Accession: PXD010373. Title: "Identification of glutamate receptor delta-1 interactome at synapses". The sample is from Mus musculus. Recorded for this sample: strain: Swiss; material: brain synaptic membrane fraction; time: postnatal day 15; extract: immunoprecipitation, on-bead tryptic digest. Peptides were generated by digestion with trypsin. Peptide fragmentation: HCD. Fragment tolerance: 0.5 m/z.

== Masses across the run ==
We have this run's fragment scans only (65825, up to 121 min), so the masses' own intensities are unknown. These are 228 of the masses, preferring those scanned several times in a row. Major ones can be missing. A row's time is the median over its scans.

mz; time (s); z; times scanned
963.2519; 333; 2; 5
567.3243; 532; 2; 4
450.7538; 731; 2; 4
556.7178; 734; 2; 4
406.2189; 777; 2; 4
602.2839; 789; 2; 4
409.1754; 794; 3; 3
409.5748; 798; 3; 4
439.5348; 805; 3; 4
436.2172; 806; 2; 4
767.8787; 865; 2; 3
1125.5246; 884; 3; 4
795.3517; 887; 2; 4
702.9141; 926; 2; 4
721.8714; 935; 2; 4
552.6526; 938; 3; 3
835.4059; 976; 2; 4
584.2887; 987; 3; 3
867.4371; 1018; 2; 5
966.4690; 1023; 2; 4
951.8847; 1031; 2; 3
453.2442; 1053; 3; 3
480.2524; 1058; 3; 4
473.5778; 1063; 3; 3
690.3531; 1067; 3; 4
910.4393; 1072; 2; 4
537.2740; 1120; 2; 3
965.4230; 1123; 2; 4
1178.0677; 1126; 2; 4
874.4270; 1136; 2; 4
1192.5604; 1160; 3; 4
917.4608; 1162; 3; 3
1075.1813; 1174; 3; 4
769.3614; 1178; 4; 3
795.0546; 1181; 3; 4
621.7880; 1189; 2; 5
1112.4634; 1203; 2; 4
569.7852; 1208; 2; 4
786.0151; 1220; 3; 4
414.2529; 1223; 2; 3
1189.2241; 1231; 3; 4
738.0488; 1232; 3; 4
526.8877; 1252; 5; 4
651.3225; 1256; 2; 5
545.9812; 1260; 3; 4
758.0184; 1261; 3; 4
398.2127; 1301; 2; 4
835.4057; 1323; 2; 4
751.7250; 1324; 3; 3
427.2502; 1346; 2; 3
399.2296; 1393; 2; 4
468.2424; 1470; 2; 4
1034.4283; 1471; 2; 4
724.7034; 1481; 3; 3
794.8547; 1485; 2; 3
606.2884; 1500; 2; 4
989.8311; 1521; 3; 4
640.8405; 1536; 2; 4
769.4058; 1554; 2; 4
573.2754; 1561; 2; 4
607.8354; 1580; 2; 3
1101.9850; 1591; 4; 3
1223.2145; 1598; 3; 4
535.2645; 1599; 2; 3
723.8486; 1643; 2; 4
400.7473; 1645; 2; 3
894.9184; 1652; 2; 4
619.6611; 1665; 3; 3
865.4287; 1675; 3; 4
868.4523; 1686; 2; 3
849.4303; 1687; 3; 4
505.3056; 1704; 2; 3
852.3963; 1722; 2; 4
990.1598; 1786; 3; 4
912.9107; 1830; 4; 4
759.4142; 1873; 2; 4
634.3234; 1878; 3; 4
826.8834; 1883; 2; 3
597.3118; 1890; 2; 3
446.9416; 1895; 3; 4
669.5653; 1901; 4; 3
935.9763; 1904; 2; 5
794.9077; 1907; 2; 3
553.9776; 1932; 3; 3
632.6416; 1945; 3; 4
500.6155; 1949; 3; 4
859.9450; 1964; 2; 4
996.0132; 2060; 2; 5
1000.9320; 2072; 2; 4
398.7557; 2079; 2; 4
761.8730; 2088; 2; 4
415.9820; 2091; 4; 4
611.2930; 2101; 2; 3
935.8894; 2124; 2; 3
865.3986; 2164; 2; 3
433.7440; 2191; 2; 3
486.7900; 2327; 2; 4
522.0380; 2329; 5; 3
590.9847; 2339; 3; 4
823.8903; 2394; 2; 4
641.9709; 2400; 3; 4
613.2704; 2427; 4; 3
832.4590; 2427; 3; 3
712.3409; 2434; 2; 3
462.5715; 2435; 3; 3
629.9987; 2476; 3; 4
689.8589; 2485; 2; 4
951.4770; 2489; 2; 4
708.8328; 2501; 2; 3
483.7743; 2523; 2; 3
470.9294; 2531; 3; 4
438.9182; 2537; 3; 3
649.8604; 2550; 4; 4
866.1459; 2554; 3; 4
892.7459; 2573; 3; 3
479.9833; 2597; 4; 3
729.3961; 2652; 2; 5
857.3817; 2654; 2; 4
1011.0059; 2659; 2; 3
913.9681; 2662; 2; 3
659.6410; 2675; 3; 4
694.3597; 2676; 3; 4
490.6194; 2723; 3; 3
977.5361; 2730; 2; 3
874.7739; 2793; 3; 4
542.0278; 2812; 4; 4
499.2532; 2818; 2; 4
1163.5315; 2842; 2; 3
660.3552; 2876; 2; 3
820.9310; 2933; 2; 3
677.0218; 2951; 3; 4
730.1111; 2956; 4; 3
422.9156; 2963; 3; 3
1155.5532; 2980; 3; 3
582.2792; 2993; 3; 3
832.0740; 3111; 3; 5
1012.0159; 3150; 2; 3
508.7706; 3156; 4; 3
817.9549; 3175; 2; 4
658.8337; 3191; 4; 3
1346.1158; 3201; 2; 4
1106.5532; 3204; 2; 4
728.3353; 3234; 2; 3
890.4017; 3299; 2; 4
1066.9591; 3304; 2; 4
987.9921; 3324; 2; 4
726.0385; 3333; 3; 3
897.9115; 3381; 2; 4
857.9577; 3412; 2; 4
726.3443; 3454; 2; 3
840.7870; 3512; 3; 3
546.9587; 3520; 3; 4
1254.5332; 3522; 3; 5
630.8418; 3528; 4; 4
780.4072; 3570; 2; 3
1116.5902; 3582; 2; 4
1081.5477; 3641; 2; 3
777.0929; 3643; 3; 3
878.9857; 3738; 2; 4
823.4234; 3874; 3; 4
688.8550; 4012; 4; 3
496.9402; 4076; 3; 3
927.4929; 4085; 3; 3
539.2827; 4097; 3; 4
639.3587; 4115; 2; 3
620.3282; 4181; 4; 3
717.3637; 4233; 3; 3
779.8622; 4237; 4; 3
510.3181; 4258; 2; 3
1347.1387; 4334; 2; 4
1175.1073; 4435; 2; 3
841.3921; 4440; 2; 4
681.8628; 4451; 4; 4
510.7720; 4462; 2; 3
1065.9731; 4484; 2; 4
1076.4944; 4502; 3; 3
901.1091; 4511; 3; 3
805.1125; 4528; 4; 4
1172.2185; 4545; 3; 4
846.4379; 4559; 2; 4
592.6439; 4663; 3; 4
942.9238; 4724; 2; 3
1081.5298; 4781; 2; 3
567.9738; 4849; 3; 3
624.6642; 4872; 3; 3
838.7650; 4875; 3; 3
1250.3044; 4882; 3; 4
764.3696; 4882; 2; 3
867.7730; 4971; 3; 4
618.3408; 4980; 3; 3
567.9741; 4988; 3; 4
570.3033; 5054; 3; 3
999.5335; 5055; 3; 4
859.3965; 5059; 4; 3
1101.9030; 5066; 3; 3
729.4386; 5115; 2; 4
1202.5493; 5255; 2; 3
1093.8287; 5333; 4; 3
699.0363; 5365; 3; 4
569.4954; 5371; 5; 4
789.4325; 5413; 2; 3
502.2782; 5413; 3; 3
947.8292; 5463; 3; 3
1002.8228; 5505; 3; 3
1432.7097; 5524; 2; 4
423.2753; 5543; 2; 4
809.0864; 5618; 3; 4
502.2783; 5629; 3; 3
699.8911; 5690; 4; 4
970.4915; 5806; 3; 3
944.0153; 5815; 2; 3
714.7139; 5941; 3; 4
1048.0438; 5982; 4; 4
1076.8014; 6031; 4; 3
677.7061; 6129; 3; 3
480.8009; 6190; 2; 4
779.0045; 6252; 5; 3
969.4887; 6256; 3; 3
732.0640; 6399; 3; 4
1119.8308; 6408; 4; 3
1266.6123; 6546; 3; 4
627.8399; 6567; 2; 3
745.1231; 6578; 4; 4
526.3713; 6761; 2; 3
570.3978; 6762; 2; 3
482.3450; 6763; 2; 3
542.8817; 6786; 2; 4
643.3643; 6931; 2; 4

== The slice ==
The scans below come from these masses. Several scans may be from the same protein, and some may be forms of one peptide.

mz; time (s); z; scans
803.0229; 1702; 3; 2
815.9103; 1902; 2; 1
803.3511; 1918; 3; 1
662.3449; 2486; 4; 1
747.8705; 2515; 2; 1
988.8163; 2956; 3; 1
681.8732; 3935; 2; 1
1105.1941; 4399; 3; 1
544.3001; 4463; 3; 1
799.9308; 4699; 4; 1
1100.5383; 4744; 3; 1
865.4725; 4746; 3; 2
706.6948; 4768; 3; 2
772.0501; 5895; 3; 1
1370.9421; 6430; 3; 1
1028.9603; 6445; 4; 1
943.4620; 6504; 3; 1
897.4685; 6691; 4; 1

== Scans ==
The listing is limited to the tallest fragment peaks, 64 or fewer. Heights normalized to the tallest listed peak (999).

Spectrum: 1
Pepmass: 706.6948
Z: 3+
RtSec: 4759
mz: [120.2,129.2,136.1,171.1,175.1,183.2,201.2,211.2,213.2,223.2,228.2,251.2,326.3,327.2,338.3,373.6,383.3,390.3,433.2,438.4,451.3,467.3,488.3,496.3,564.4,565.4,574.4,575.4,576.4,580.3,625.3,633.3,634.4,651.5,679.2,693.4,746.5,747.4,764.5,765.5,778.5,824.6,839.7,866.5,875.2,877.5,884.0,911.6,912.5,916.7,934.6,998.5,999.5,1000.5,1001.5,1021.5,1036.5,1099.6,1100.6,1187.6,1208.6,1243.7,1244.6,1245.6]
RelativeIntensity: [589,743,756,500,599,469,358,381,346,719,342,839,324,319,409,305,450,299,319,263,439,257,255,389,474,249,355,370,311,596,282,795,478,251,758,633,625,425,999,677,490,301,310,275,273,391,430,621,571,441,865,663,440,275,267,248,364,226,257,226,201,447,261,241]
Candidates:
1) HLPPMGLEGSTSFAELLYR [confident]
Labelled peaks: 120.2 imm F | 136.1 imm Y | 175.1 y1 | 223.2 a2 or b4 2+ | 251.2 b2 | 338.3 y2 | 438.4 b8 2+ | 451.3 y3 | 564.4 y4 | 633.3 b6 | 693.4 y5 | 746.5 b7 | 764.5 y6 | 911.6 y7 | 934.6 y17 2+ | 998.5 y8 | 999.5 y8 isotope | 1099.6 y9 | 1243.7 y11 | 1244.6 y11 isotope

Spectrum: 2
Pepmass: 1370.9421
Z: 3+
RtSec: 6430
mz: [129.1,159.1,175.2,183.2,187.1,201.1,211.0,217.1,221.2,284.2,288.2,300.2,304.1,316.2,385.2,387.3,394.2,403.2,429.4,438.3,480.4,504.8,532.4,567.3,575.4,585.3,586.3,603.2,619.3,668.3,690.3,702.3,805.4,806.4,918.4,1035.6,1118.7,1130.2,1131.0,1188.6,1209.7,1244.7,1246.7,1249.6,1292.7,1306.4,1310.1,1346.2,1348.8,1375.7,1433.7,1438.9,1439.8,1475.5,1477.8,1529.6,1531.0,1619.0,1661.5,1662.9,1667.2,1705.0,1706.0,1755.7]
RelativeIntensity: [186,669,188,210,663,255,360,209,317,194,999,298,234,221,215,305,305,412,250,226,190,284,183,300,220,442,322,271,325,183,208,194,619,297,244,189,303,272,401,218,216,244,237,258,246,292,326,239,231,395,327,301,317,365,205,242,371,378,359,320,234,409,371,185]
Candidates:
1) SVLSSEVSSGTEAEEEDDGMNDLNHEVMSLIWSEDLR isolated at M+1 [fairly confident]
Labelled peaks: 159.1 imm W | 175.2 y1 | 187.1 b2 | 288.2 y2 | 300.2 b3 | 385.2 y3-H2O | 387.3 b4 | 403.2 y3 | 532.4 y4 | 575.4 a6 | 585.3 b6-H2O | 603.2 b6 | 619.3 y5 | 702.3 b7 | 805.4 y6 | 806.4 y6 isotope | 918.4 y7 | 1118.7 y9 | 1130.2 y19 2+ | 1249.6 y10 | 1348.8 y11 | 1438.9 y24 2+ | 1477.8 y12 | 1661.5 y29 2+ | 1705.0 y30 2+

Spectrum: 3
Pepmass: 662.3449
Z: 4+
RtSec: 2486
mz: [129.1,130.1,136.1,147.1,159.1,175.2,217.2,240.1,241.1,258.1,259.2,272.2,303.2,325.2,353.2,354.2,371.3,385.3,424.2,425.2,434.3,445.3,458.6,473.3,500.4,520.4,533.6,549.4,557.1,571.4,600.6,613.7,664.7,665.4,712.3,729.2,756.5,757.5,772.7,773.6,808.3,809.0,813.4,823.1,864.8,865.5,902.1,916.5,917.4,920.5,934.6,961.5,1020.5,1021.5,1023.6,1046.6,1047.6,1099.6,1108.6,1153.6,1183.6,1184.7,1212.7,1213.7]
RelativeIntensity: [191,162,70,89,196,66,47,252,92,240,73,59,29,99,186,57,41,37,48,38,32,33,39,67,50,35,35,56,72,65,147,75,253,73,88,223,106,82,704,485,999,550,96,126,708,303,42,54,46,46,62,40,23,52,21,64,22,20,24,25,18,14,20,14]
Candidates: no peptide assigned

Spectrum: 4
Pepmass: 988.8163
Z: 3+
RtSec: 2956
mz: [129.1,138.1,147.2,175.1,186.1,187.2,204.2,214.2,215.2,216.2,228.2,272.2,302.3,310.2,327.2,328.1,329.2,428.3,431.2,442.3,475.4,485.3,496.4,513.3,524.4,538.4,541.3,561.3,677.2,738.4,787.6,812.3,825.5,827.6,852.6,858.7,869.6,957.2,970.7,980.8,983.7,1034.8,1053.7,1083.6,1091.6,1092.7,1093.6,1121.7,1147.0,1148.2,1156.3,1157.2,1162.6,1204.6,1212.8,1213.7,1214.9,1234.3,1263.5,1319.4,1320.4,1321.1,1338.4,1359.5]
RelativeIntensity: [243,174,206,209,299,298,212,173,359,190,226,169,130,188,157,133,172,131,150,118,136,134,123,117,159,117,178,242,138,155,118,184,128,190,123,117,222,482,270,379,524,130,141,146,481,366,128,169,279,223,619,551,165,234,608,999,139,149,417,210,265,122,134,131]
Candidates:
1) LTLNVIENEQMENTQRAEYQEGQVK [confident]
Labelled peaks: 129.1 y1-H2O | 147.2 y1 | 215.2 b2 | 228.2 y2-H2O | 310.2 b3-H2O | 431.2 y4 | 442.3 b4 | 513.3 a5 | 524.4 b5-NH3 | 541.3 b5 | 957.2 b16 2+ | 980.8 y8 | 1034.8 y17 2+ | 1091.6 y18 2+ | 1156.3 y19 2+ | 1212.8 y20 2+ | 1319.4 y22 2+

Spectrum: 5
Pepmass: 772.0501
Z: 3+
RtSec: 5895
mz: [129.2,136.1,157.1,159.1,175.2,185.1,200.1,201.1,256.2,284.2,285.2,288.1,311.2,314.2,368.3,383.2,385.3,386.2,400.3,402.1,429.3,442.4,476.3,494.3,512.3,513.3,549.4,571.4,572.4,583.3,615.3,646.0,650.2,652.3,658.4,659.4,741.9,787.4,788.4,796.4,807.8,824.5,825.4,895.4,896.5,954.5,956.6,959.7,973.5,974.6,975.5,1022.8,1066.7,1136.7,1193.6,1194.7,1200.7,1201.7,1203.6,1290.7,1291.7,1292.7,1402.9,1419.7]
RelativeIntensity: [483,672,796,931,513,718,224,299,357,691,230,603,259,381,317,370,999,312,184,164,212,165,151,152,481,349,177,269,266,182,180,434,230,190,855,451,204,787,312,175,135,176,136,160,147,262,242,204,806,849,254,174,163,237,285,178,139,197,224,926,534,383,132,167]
Candidates:
1) AIEAQPWVEPGYWESWPIR [confident]
Labelled peaks: 136.1 imm Y | 157.1 a2 or y1-H2O | 159.1 imm W | 175.2 y1 | 185.1 b2 | 288.1 y2 | 314.2 b3 | 385.3 y3 or b4 | 571.4 y4 | 646.0 y10 2+ | 658.4 y5 | 659.4 y5 isotope | 787.4 y6 | 788.4 y6 isotope | 796.4 b7 | 895.4 b8 | 973.5 y7 | 1136.7 y8 | 1193.6 y9 | 1194.7 y9 isotope | 1290.7 y10 | 1291.7 y10 isotope | 1419.7 y11

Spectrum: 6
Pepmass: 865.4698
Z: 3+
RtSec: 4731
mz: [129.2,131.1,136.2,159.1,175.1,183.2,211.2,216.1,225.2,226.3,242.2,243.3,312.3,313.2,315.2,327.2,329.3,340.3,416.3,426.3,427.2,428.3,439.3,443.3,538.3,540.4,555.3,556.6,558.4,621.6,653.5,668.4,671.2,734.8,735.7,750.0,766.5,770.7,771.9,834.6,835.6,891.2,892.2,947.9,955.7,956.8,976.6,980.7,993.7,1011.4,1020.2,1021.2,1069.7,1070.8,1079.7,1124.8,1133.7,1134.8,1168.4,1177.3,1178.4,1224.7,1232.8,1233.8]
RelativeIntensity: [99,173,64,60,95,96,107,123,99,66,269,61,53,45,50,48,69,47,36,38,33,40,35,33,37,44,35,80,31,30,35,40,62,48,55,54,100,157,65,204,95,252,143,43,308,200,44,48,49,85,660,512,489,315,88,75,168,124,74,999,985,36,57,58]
Candidates:
1) LQSQVEELQAQVEQLRGLEQLR [confident]
Labelled peaks: 175.1 y1 | 225.2 b2-NH3 | 242.2 b2 | 329.3 b3 | 416.3 y3 | 439.3 b4-H2O | 538.3 b5-H2O | 621.6 y10 2+ | 671.2 y11 2+ | 770.7 y13 2+ | 834.6 y14 2+ | 891.2 y15 2+ | 955.7 y16 2+ | 1011.4 y17-H2O 2+ or y17-NH3 2+ | 1020.2 y17 2+ | 1069.7 y18 2+ | 1133.7 y19 2+ | 1177.3 y20 2+ | 1224.7 y10-NH3

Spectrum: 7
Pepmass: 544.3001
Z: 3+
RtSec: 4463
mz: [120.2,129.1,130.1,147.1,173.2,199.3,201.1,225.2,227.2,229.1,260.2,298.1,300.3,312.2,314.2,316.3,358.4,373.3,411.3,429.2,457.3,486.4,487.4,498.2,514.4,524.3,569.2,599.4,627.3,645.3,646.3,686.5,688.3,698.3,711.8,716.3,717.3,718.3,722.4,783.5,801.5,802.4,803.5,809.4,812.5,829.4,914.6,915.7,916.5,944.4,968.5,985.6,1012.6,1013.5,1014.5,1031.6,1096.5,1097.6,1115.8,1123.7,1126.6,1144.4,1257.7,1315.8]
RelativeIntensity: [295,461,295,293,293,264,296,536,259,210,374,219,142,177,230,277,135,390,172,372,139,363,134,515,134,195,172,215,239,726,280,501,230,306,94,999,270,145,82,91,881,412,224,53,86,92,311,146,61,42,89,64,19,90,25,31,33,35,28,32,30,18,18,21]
Candidates:
1) SHSGEFALDSILLLK isolated at M+1 [confident]
Labelled peaks: 120.2 imm F | 129.1 y1-H2O | 147.1 y1 | 225.2 b2 | 260.2 y2 | 300.3 y5 2+ | 312.2 b3 | 373.3 y3 | 486.4 y4 | 487.4 y4 isotope | 498.2 b5 | 599.4 y5 | 627.3 b6-H2O | 645.3 b6 | 646.3 b6 isotope | 686.5 y6 | 698.3 b7-H2O | 716.3 b7 | 717.3 b7 isotope | 783.5 y7-H2O | 801.5 y7 | 802.4 y7 isotope | 829.4 b8 | 914.6 y8 | 915.7 y8 isotope | 944.4 b9 | 985.6 y9 | 1031.6 b10 | 1115.8 y10-NH3 | 1126.6 b11-H2O | 1144.4 b11 | 1257.7 b12

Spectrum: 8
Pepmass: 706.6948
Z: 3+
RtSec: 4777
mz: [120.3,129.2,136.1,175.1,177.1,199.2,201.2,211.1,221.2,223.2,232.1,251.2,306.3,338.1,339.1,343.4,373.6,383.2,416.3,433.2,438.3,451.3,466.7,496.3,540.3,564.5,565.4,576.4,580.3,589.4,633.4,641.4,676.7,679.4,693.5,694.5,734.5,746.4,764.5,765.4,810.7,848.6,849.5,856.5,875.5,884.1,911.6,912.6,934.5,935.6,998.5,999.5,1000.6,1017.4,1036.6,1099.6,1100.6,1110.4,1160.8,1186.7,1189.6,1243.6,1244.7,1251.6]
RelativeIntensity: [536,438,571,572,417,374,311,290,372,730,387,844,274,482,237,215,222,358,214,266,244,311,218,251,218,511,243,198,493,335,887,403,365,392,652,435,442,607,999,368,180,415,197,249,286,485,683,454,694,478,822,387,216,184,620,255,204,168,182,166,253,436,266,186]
The same precursor as scan 1 and at about the same time. Shared peaks include scan 1's y4, y5, y6, y7, y8, y9, y11 and y17 2+.
Candidates:
1) HLPPMGLEGSTSFAELLYR [confident]
Labelled peaks: 120.3 imm F | 136.1 imm Y | 175.1 y1 | 223.2 a2 or b4 2+ | 251.2 b2 | 338.1 y2 | 433.2 y3-H2O | 438.3 b8 2+ | 451.3 y3 | 466.7 b9 2+ | 564.5 y4 | 565.4 y4 isotope | 576.4 b5 | 633.4 b6 | 693.5 y5 | 746.4 b7 | 764.5 y6 | 765.4 y6 isotope | 875.5 b8 | 911.6 y7 | 912.6 y7 isotope | 934.5 y17 2+ | 998.5 y8 | 999.5 y8 isotope | 1099.6 y9 | 1100.6 y9 isotope | 1186.7 y10 | 1189.6 b12-H2O | 1243.6 y11 | 1244.7 y11 isotope

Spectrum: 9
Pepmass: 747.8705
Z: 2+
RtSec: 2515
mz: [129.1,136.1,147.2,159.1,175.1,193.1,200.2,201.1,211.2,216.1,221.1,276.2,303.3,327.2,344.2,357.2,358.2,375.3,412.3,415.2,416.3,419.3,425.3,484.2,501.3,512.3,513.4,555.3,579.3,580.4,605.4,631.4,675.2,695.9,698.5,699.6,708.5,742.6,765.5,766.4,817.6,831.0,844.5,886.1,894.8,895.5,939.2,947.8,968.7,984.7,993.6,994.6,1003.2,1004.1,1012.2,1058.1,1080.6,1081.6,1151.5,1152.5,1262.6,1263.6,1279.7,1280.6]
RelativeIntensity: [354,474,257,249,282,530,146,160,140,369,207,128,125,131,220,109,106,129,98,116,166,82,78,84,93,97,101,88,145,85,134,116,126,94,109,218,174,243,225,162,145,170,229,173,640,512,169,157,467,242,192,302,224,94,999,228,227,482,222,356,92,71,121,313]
Candidates:
1) SQQASVEWYIQR [confident]
Labelled peaks: 136.1 imm Y | 159.1 imm W | 175.1 y1 | 216.1 b2 | 303.3 y2 | 327.2 b3-NH3 | 344.2 b3 | 415.2 b4 | 416.3 y3 | 484.2 b5-H2O | 579.3 y4 | 765.5 y5 | 993.6 y7 | 1080.6 y8 | 1151.5 y9 | 1279.7 y10

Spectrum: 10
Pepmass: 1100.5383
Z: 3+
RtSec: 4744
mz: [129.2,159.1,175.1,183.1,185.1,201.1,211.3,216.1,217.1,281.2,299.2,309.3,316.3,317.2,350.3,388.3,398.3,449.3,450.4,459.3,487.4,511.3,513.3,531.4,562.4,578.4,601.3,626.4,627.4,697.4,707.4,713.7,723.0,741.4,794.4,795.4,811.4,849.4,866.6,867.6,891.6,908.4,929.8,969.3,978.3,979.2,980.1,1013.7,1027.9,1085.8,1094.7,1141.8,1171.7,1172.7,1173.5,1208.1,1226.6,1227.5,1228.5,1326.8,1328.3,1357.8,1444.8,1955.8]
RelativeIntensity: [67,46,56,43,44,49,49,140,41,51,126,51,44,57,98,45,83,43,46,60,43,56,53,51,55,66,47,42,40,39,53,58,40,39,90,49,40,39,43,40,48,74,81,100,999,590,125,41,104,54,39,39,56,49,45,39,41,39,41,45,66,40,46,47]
Candidates:
1) NTTVDLNSGNIDVPPN[+0.9840]MASWASFHNGVAAGLK isolated at M+1 [leaning]
2) NTTVDLNSGNIDVPPNMASWASFHNGVAAGLK isolated at M+2 [doubtful]
The 1 Da shift has two readings: isotope or deamidation.
Labelled peaks (best match): 129.2 y1-H2O | 159.1 imm W | 216.1 b2 | 299.2 b3-H2O or y3-H2O | 388.3 y4 | 398.3 b4-H2O | 459.3 y5 | 513.3 b5-H2O | 531.4 b5 | 626.4 b6-H2O | 723.0 y14 2+ | 741.4 b7-NH3 | 849.4 y9-NH3 | 866.6 y9 | 929.8 y18 2+ | 978.3 y19 2+ | 1013.7 y10 | 1027.9 y20 2+ | 1085.8 y21 2+ | 1171.7 y12 | 1172.7 y12 isotope | 1208.1 b23-H2O 2+ | 1226.6 b12-H2O | 1227.5 b12-H2O isotope | 1328.3 y26 2+ | 1357.8 y13 | 1444.8 y14 | 1955.8 y19

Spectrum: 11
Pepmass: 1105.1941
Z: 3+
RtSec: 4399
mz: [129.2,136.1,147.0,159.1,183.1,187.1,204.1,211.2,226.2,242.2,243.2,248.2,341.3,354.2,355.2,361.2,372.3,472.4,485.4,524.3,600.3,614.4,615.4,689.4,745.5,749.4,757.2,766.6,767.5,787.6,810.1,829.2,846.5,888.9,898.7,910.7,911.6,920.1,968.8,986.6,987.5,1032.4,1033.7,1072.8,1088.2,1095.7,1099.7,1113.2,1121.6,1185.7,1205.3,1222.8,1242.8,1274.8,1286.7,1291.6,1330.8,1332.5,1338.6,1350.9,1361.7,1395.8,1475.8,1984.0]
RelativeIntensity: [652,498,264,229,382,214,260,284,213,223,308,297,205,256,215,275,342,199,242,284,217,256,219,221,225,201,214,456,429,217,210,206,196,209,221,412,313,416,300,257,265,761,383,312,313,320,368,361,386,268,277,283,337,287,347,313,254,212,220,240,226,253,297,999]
Candidates:
1) NKELEESLQQMYSTNEEQVHEIEYLTK isolated at M+1 [fairly confident]
Labelled peaks: 129.2 y1-H2O | 136.1 imm Y | 147.0 y1 | 226.2 b2-NH3 | 243.2 b2 | 248.2 y2 | 354.2 b3-H2O | 361.2 y3 | 372.3 b3 or b6 2+ | 472.4 b8 2+ | 485.4 b4 | 524.3 y4 | 600.3 b10 2+ | 614.4 b5 | 749.4 y6-NH3 | 766.6 y6 | 898.7 b15 2+ | 910.7 y15 2+ | 1032.4 y8 | 1121.6 y18 2+ | 1185.7 y19 2+ | 1330.8 b22 2+ or b11 | 1475.8 b12-H2O

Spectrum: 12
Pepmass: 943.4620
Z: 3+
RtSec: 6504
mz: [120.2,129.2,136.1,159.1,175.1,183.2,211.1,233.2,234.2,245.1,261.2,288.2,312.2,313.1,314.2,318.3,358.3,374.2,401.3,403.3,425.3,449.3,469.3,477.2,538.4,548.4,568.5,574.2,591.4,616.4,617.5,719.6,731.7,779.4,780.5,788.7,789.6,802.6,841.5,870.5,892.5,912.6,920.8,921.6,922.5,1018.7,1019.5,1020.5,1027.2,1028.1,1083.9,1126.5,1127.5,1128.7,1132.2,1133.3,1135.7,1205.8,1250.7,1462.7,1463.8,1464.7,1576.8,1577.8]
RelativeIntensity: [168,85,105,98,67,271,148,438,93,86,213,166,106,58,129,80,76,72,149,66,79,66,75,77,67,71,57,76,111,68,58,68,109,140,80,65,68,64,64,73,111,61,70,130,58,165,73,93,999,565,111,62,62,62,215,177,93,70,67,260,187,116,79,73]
Candidates:
1) FIGTFPIPDTYNPDDDKIYFFFR [confident]
Labelled peaks: 120.2 imm F | 136.1 imm Y | 175.1 y1 | 233.2 a2 | 261.2 b2 | 318.3 b3 | 401.3 b4-H2O | 469.3 y3 | 538.4 a5 | 548.4 b5-H2O | 568.5 y8 2+ | 616.4 y4 | 731.7 y11 2+ | 779.4 y5 | 780.5 y5 isotope | 870.5 y13 2+ | 892.5 y6 | 1020.5 y7 | 1027.2 y16 2+ | 1083.9 y17 2+ | 1132.2 y18 2+ | 1135.7 y8 | 1205.8 y19 2+ | 1250.7 y9 | 1462.7 y11 | 1576.8 y12 | 1577.8 y12 isotope

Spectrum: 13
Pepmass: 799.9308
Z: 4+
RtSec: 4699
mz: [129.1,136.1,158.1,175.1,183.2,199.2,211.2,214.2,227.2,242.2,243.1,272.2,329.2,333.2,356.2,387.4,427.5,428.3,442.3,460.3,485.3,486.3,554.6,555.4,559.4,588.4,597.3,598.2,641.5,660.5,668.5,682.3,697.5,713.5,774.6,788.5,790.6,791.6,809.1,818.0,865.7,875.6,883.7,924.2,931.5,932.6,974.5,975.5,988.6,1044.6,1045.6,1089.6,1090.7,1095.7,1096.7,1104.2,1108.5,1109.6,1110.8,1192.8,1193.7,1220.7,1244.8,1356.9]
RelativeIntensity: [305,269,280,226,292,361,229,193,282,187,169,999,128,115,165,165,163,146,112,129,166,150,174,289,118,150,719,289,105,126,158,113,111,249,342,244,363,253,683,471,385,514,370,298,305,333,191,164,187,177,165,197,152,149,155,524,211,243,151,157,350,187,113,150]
Candidates:
1) AVRDTLLASHPSAEVSIVQMDVSSLQSVVR isolated at M+2 [confident]
Labelled peaks: 158.1 y1-NH3 | 175.1 y1 | 272.2 b5 2+ | 356.2 y3-NH3 | 442.3 b4 | 460.3 y4 | 588.4 y5 | 660.5 b13 2+ | 774.6 b15 2+ | 788.5 y7 | 809.1 b16-H2O 2+ | 818.0 b16 2+ | 875.6 y8 | 924.2 b18 2+ | 974.5 y9 | 1044.6 b20-H2O 2+ | 1089.6 y10 | 1090.7 y10 isotope | 1220.7 y11

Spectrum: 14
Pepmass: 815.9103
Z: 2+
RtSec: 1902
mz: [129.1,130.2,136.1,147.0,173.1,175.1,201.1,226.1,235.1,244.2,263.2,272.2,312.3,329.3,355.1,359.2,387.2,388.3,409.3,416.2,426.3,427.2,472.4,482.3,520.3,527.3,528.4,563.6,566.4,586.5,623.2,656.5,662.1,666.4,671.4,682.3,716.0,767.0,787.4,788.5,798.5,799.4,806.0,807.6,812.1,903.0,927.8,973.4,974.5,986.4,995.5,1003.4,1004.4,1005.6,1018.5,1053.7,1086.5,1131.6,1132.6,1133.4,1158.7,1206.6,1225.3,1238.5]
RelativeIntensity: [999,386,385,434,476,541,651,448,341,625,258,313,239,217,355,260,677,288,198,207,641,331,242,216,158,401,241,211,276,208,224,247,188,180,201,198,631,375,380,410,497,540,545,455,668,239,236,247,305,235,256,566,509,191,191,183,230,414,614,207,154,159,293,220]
Candidates:
1) SLADIKESMETPPGR [confident]
Labelled peaks: 173.1 a2 | 175.1 y1 | 201.1 b2 | 244.2 a3 | 272.2 b3 | 329.3 y3 | 359.2 a4 | 387.2 b4 | 426.3 y4 | 472.4 a5 | 482.3 b5-H2O | 527.3 y5 | 566.4 y10 2+ | 656.5 y6 | 671.4 y12-H2O 2+ | 716.0 y13 2+ | 787.4 y7 | 986.4 y9-NH3 | 1003.4 y9 | 1086.5 b10-H2O | 1131.6 y10

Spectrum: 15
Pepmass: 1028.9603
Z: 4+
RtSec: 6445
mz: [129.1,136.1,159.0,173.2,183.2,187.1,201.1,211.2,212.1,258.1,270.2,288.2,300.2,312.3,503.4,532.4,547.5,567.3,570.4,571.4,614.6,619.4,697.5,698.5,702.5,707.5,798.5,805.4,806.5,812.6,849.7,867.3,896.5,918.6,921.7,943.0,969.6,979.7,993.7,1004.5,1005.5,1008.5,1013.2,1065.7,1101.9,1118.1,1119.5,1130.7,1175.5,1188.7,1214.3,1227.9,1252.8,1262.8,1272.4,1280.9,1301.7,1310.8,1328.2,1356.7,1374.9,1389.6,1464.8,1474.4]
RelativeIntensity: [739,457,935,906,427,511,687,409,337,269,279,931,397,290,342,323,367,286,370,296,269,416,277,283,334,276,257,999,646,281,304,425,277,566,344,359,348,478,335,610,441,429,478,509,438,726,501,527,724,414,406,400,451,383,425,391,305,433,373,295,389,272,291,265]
Candidates:
1) SVLSSEVSSGTEAEEEDDGMNDLNHEVMSLIWSEDLR isolated at M+3 [leaning]
2) SVLSSEVSSGTEAEEEDDGMNDLN[+0.9840]HEVMSLIWSEDLR isolated at M+2 [doubtful]
The 1 Da shift has two readings: isotope or deamidation.
Labelled peaks (best match): 159.0 imm W | 187.1 b2 | 270.2 y2-H2O | 288.2 y2 | 300.2 b3 | 532.4 y4 | 619.4 y5 | 702.5 b7 | 805.4 y6 | 806.5 y6 isotope | 918.6 y7 | 1101.9 y18 2+ | 1474.4 y25 2+

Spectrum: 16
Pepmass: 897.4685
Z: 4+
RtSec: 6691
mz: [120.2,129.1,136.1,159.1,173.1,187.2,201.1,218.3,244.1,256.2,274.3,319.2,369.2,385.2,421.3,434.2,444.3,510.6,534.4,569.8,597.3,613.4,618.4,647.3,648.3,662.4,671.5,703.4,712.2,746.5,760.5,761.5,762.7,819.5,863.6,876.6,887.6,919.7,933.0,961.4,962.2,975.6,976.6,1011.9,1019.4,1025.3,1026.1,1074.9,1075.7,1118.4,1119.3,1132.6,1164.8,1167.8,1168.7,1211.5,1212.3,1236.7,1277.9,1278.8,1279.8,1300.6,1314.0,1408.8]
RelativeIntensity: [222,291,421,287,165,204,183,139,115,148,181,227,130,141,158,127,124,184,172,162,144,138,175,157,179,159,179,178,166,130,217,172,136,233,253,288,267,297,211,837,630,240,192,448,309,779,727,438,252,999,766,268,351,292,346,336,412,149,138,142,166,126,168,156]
Candidates:
1) SDGLKGLYQGFSVSVQGIIIYRAAYFGVYDTAK [fairly confident]
Labelled peaks: 120.2 imm F | 129.1 y1-H2O | 136.1 imm Y | 201.1 y2-NH3 | 218.3 y2 | 319.2 y3 | 434.2 y4 | 510.6 b10 2+ | 597.3 y5 | 671.5 b7 | 819.5 y14 2+ | 961.4 y17 2+ | 975.6 b19 2+ | 1019.4 b10 | 1025.3 y18 2+ | 1074.9 y19 2+ | 1118.4 y20 2+ | 1167.8 y21 2+ | 1211.5 y22 2+ | 1408.8 b26-H2O 2+

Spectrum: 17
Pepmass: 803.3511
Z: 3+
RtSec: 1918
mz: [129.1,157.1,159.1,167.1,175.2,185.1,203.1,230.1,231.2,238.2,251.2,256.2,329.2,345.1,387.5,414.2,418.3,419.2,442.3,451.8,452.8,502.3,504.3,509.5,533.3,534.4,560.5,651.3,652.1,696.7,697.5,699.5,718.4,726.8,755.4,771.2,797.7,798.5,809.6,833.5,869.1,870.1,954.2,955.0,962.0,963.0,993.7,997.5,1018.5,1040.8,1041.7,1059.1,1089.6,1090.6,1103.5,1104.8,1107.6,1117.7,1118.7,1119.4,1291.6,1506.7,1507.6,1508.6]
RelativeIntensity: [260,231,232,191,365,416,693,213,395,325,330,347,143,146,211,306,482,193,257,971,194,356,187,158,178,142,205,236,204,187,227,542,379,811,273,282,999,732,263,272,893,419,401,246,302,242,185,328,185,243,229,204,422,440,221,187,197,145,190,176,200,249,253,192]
Candidates:
1) TEPSAWTQDTGDTNAN[+0.9840]GKDWGR [confident]
Labelled peaks: 157.1 y1-H2O | 159.1 imm W | 175.2 y1 | 203.1 a2 | 231.2 b2 | 418.3 y3 | 533.3 y4 | 560.5 y10 2+ | 696.7 y13 2+ | 718.4 y6 | 726.8 y20 3+ | 755.4 b7-H2O | 797.7 parent-H2O 3+ | 809.6 y15-H2O 2+ | 833.5 y7 | 869.1 y16 2+ | 962.0 y17 2+ | 997.5 y18 2+ | 1018.5 y9 | 1040.8 y19 2+ | 1117.7 b21 2+ | 1119.4 y10 | 1291.6 y12 | 1507.6 y14 | 1508.6 y14 isotope

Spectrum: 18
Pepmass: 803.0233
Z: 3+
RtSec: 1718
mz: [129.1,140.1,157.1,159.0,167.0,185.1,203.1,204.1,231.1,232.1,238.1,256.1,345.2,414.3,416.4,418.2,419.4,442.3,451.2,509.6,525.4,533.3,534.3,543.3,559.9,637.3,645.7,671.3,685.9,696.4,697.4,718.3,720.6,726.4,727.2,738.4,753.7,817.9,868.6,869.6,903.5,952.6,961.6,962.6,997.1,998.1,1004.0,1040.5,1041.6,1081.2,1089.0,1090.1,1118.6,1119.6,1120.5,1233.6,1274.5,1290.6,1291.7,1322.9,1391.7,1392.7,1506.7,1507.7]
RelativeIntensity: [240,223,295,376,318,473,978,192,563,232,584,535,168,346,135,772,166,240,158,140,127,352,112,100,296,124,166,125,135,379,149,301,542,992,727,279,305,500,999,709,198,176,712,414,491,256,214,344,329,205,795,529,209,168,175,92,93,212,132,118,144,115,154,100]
Compared with scan 17, the neutral mass is about 0.98 Da lighter. The peaks in common include scan 17's y3, y4, y6, y16 2+, y17 2+, y18 2+, y19 2+ and y20 3+.
Candidates:
1) TEPSAWTQDTGDTNANGKDWGR [confident]
Labelled peaks: 157.1 y1-H2O | 159.0 imm W | 203.1 a2 | 231.1 b2 | 418.2 y3 | 419.4 y3 isotope | 451.2 b8 2+ | 533.3 y4 | 534.3 y4 isotope | 559.9 y10 2+ | 645.7 y12 2+ or b12 2+ | 718.3 y6 | 726.4 y20 3+ | 753.7 y14 2+ | 817.9 y15 2+ | 868.6 y16 2+ | 903.5 y8 | 952.6 y17-H2O 2+ | 961.6 y17 2+ | 997.1 y18 2+ | 1040.5 y19 2+ | 1118.6 y10 | 1119.6 y10 isotope | 1233.6 y11 | 1290.6 y12 | 1291.7 y12 isotope | 1391.7 y13 | 1392.7 y13 isotope | 1506.7 y14 | 1507.7 y14 isotope

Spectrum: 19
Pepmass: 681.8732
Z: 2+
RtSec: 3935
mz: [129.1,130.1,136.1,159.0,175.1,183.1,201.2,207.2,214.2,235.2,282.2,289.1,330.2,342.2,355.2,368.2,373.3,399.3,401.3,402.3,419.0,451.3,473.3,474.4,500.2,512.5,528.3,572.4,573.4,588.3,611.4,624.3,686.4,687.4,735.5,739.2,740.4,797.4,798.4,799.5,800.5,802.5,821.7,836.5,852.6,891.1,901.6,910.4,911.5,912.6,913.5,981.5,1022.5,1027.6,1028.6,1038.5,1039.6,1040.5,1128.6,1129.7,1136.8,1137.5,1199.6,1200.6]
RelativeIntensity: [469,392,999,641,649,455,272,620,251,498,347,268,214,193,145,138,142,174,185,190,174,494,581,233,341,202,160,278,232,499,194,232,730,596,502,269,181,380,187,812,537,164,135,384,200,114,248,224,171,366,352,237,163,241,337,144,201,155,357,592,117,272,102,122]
Candidates:
1) YATDLLNVALNR [confident]
Labelled peaks: 175.1 y1 | 207.2 a2 | 235.2 b2 | 289.1 y2 | 402.3 y3 | 451.3 b4 | 473.3 y4 | 474.4 y4 isotope | 572.4 y5 | 686.4 y6 | 799.5 y7 | 800.5 y7 isotope | 912.6 y8 | 1027.6 y9 | 1128.6 y10 | 1199.6 y11

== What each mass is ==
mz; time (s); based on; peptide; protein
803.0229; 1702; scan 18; TEPSAWTQDTGDTNANGKDWGR; Mtdh
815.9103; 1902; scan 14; SLADIKESMETPPGR; Camsap2
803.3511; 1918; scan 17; TEPSAWTQDTGDTNAN[+0.9840]GKDWGR; Mtdh
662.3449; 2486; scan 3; unknown; -
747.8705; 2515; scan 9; SQQASVEWYIQR; Sema3d
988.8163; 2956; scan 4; LTLNVIENEQMENTQRAEYQEGQVK; Sema3d
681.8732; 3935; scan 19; YATDLLNVALNR; Hsd17b7
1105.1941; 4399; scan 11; NKELEESLQQMYSTNEEQVHEIEYLTK isolated at M+1; Cdr2l
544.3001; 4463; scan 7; SHSGEFALDSILLLK isolated at M+1; Lrrc61
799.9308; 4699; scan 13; AVRDTLLASHPSAEVSIVQMDVSSLQSVVR isolated at M+2; Hsd17b7
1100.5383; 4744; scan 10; NTTVDLNSGNIDVPPN[+0.9840]MASWASFHNGVAAGLK isolated at M+1 (uncertain); Anapc1
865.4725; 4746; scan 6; LQSQVEELQAQVEQLRGLEQLR; Cdr2l
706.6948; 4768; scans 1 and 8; HLPPMGLEGSTSFAELLYR; Anapc1
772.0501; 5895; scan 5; AIEAQPWVEPGYWESWPIR; Lrrc61
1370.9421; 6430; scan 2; SVLSSEVSSGTEAEEEDDGMNDLNHEVMSLIWSEDLR isolated at M+1; Anapc1
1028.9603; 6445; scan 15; SVLSSEVSSGTEAEEEDDGMNDLNHEVMSLIWSEDLR isolated at M+3 (uncertain); Anapc1
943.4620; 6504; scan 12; FIGTFPIPDTYNPDDDKIYFFFR; Sema3d
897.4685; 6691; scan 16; SDGLKGLYQGFSVSVQGIIIYRAAYFGVYDTAK; Slc25a4

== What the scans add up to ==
- Scans 1, 2, 8, 10 and 15: 3 peptides of Anaphase-promoting complex subunit 1 (Anapc1, P53995). These scans cover residues 997-1033, 1115-1146 and 1899-1917 of its 1944 residues.
- Scans 4, 9 and 12: 3 peptides of Semaphorin-3D (Sema3d, Q8BH34). These scans cover residues 243-265, 617-628 and 679-703 of its 777 residues.
- Scans 5 and 7: 2 peptides of Leucine-rich repeat-containing protein 61 (Lrrc61, Q8R2R5). These scans cover residues 23-37 and 193-211 of its 259 residues.
- Scans 6 and 11: 2 peptides of Cerebellar degeneration-related protein 2-like (Cdr2l, A2A6T1). These scans cover residues 42-68 and 122-143 of its 465 residues.
- Scans 13 and 19: 2 peptides of 3-keto-steroid reductase/17-beta-hydroxysteroid dehydrogenase 7 (Hsd17b7, O88736). These scans cover residues 43-72 and 198-209 of its 334 residues.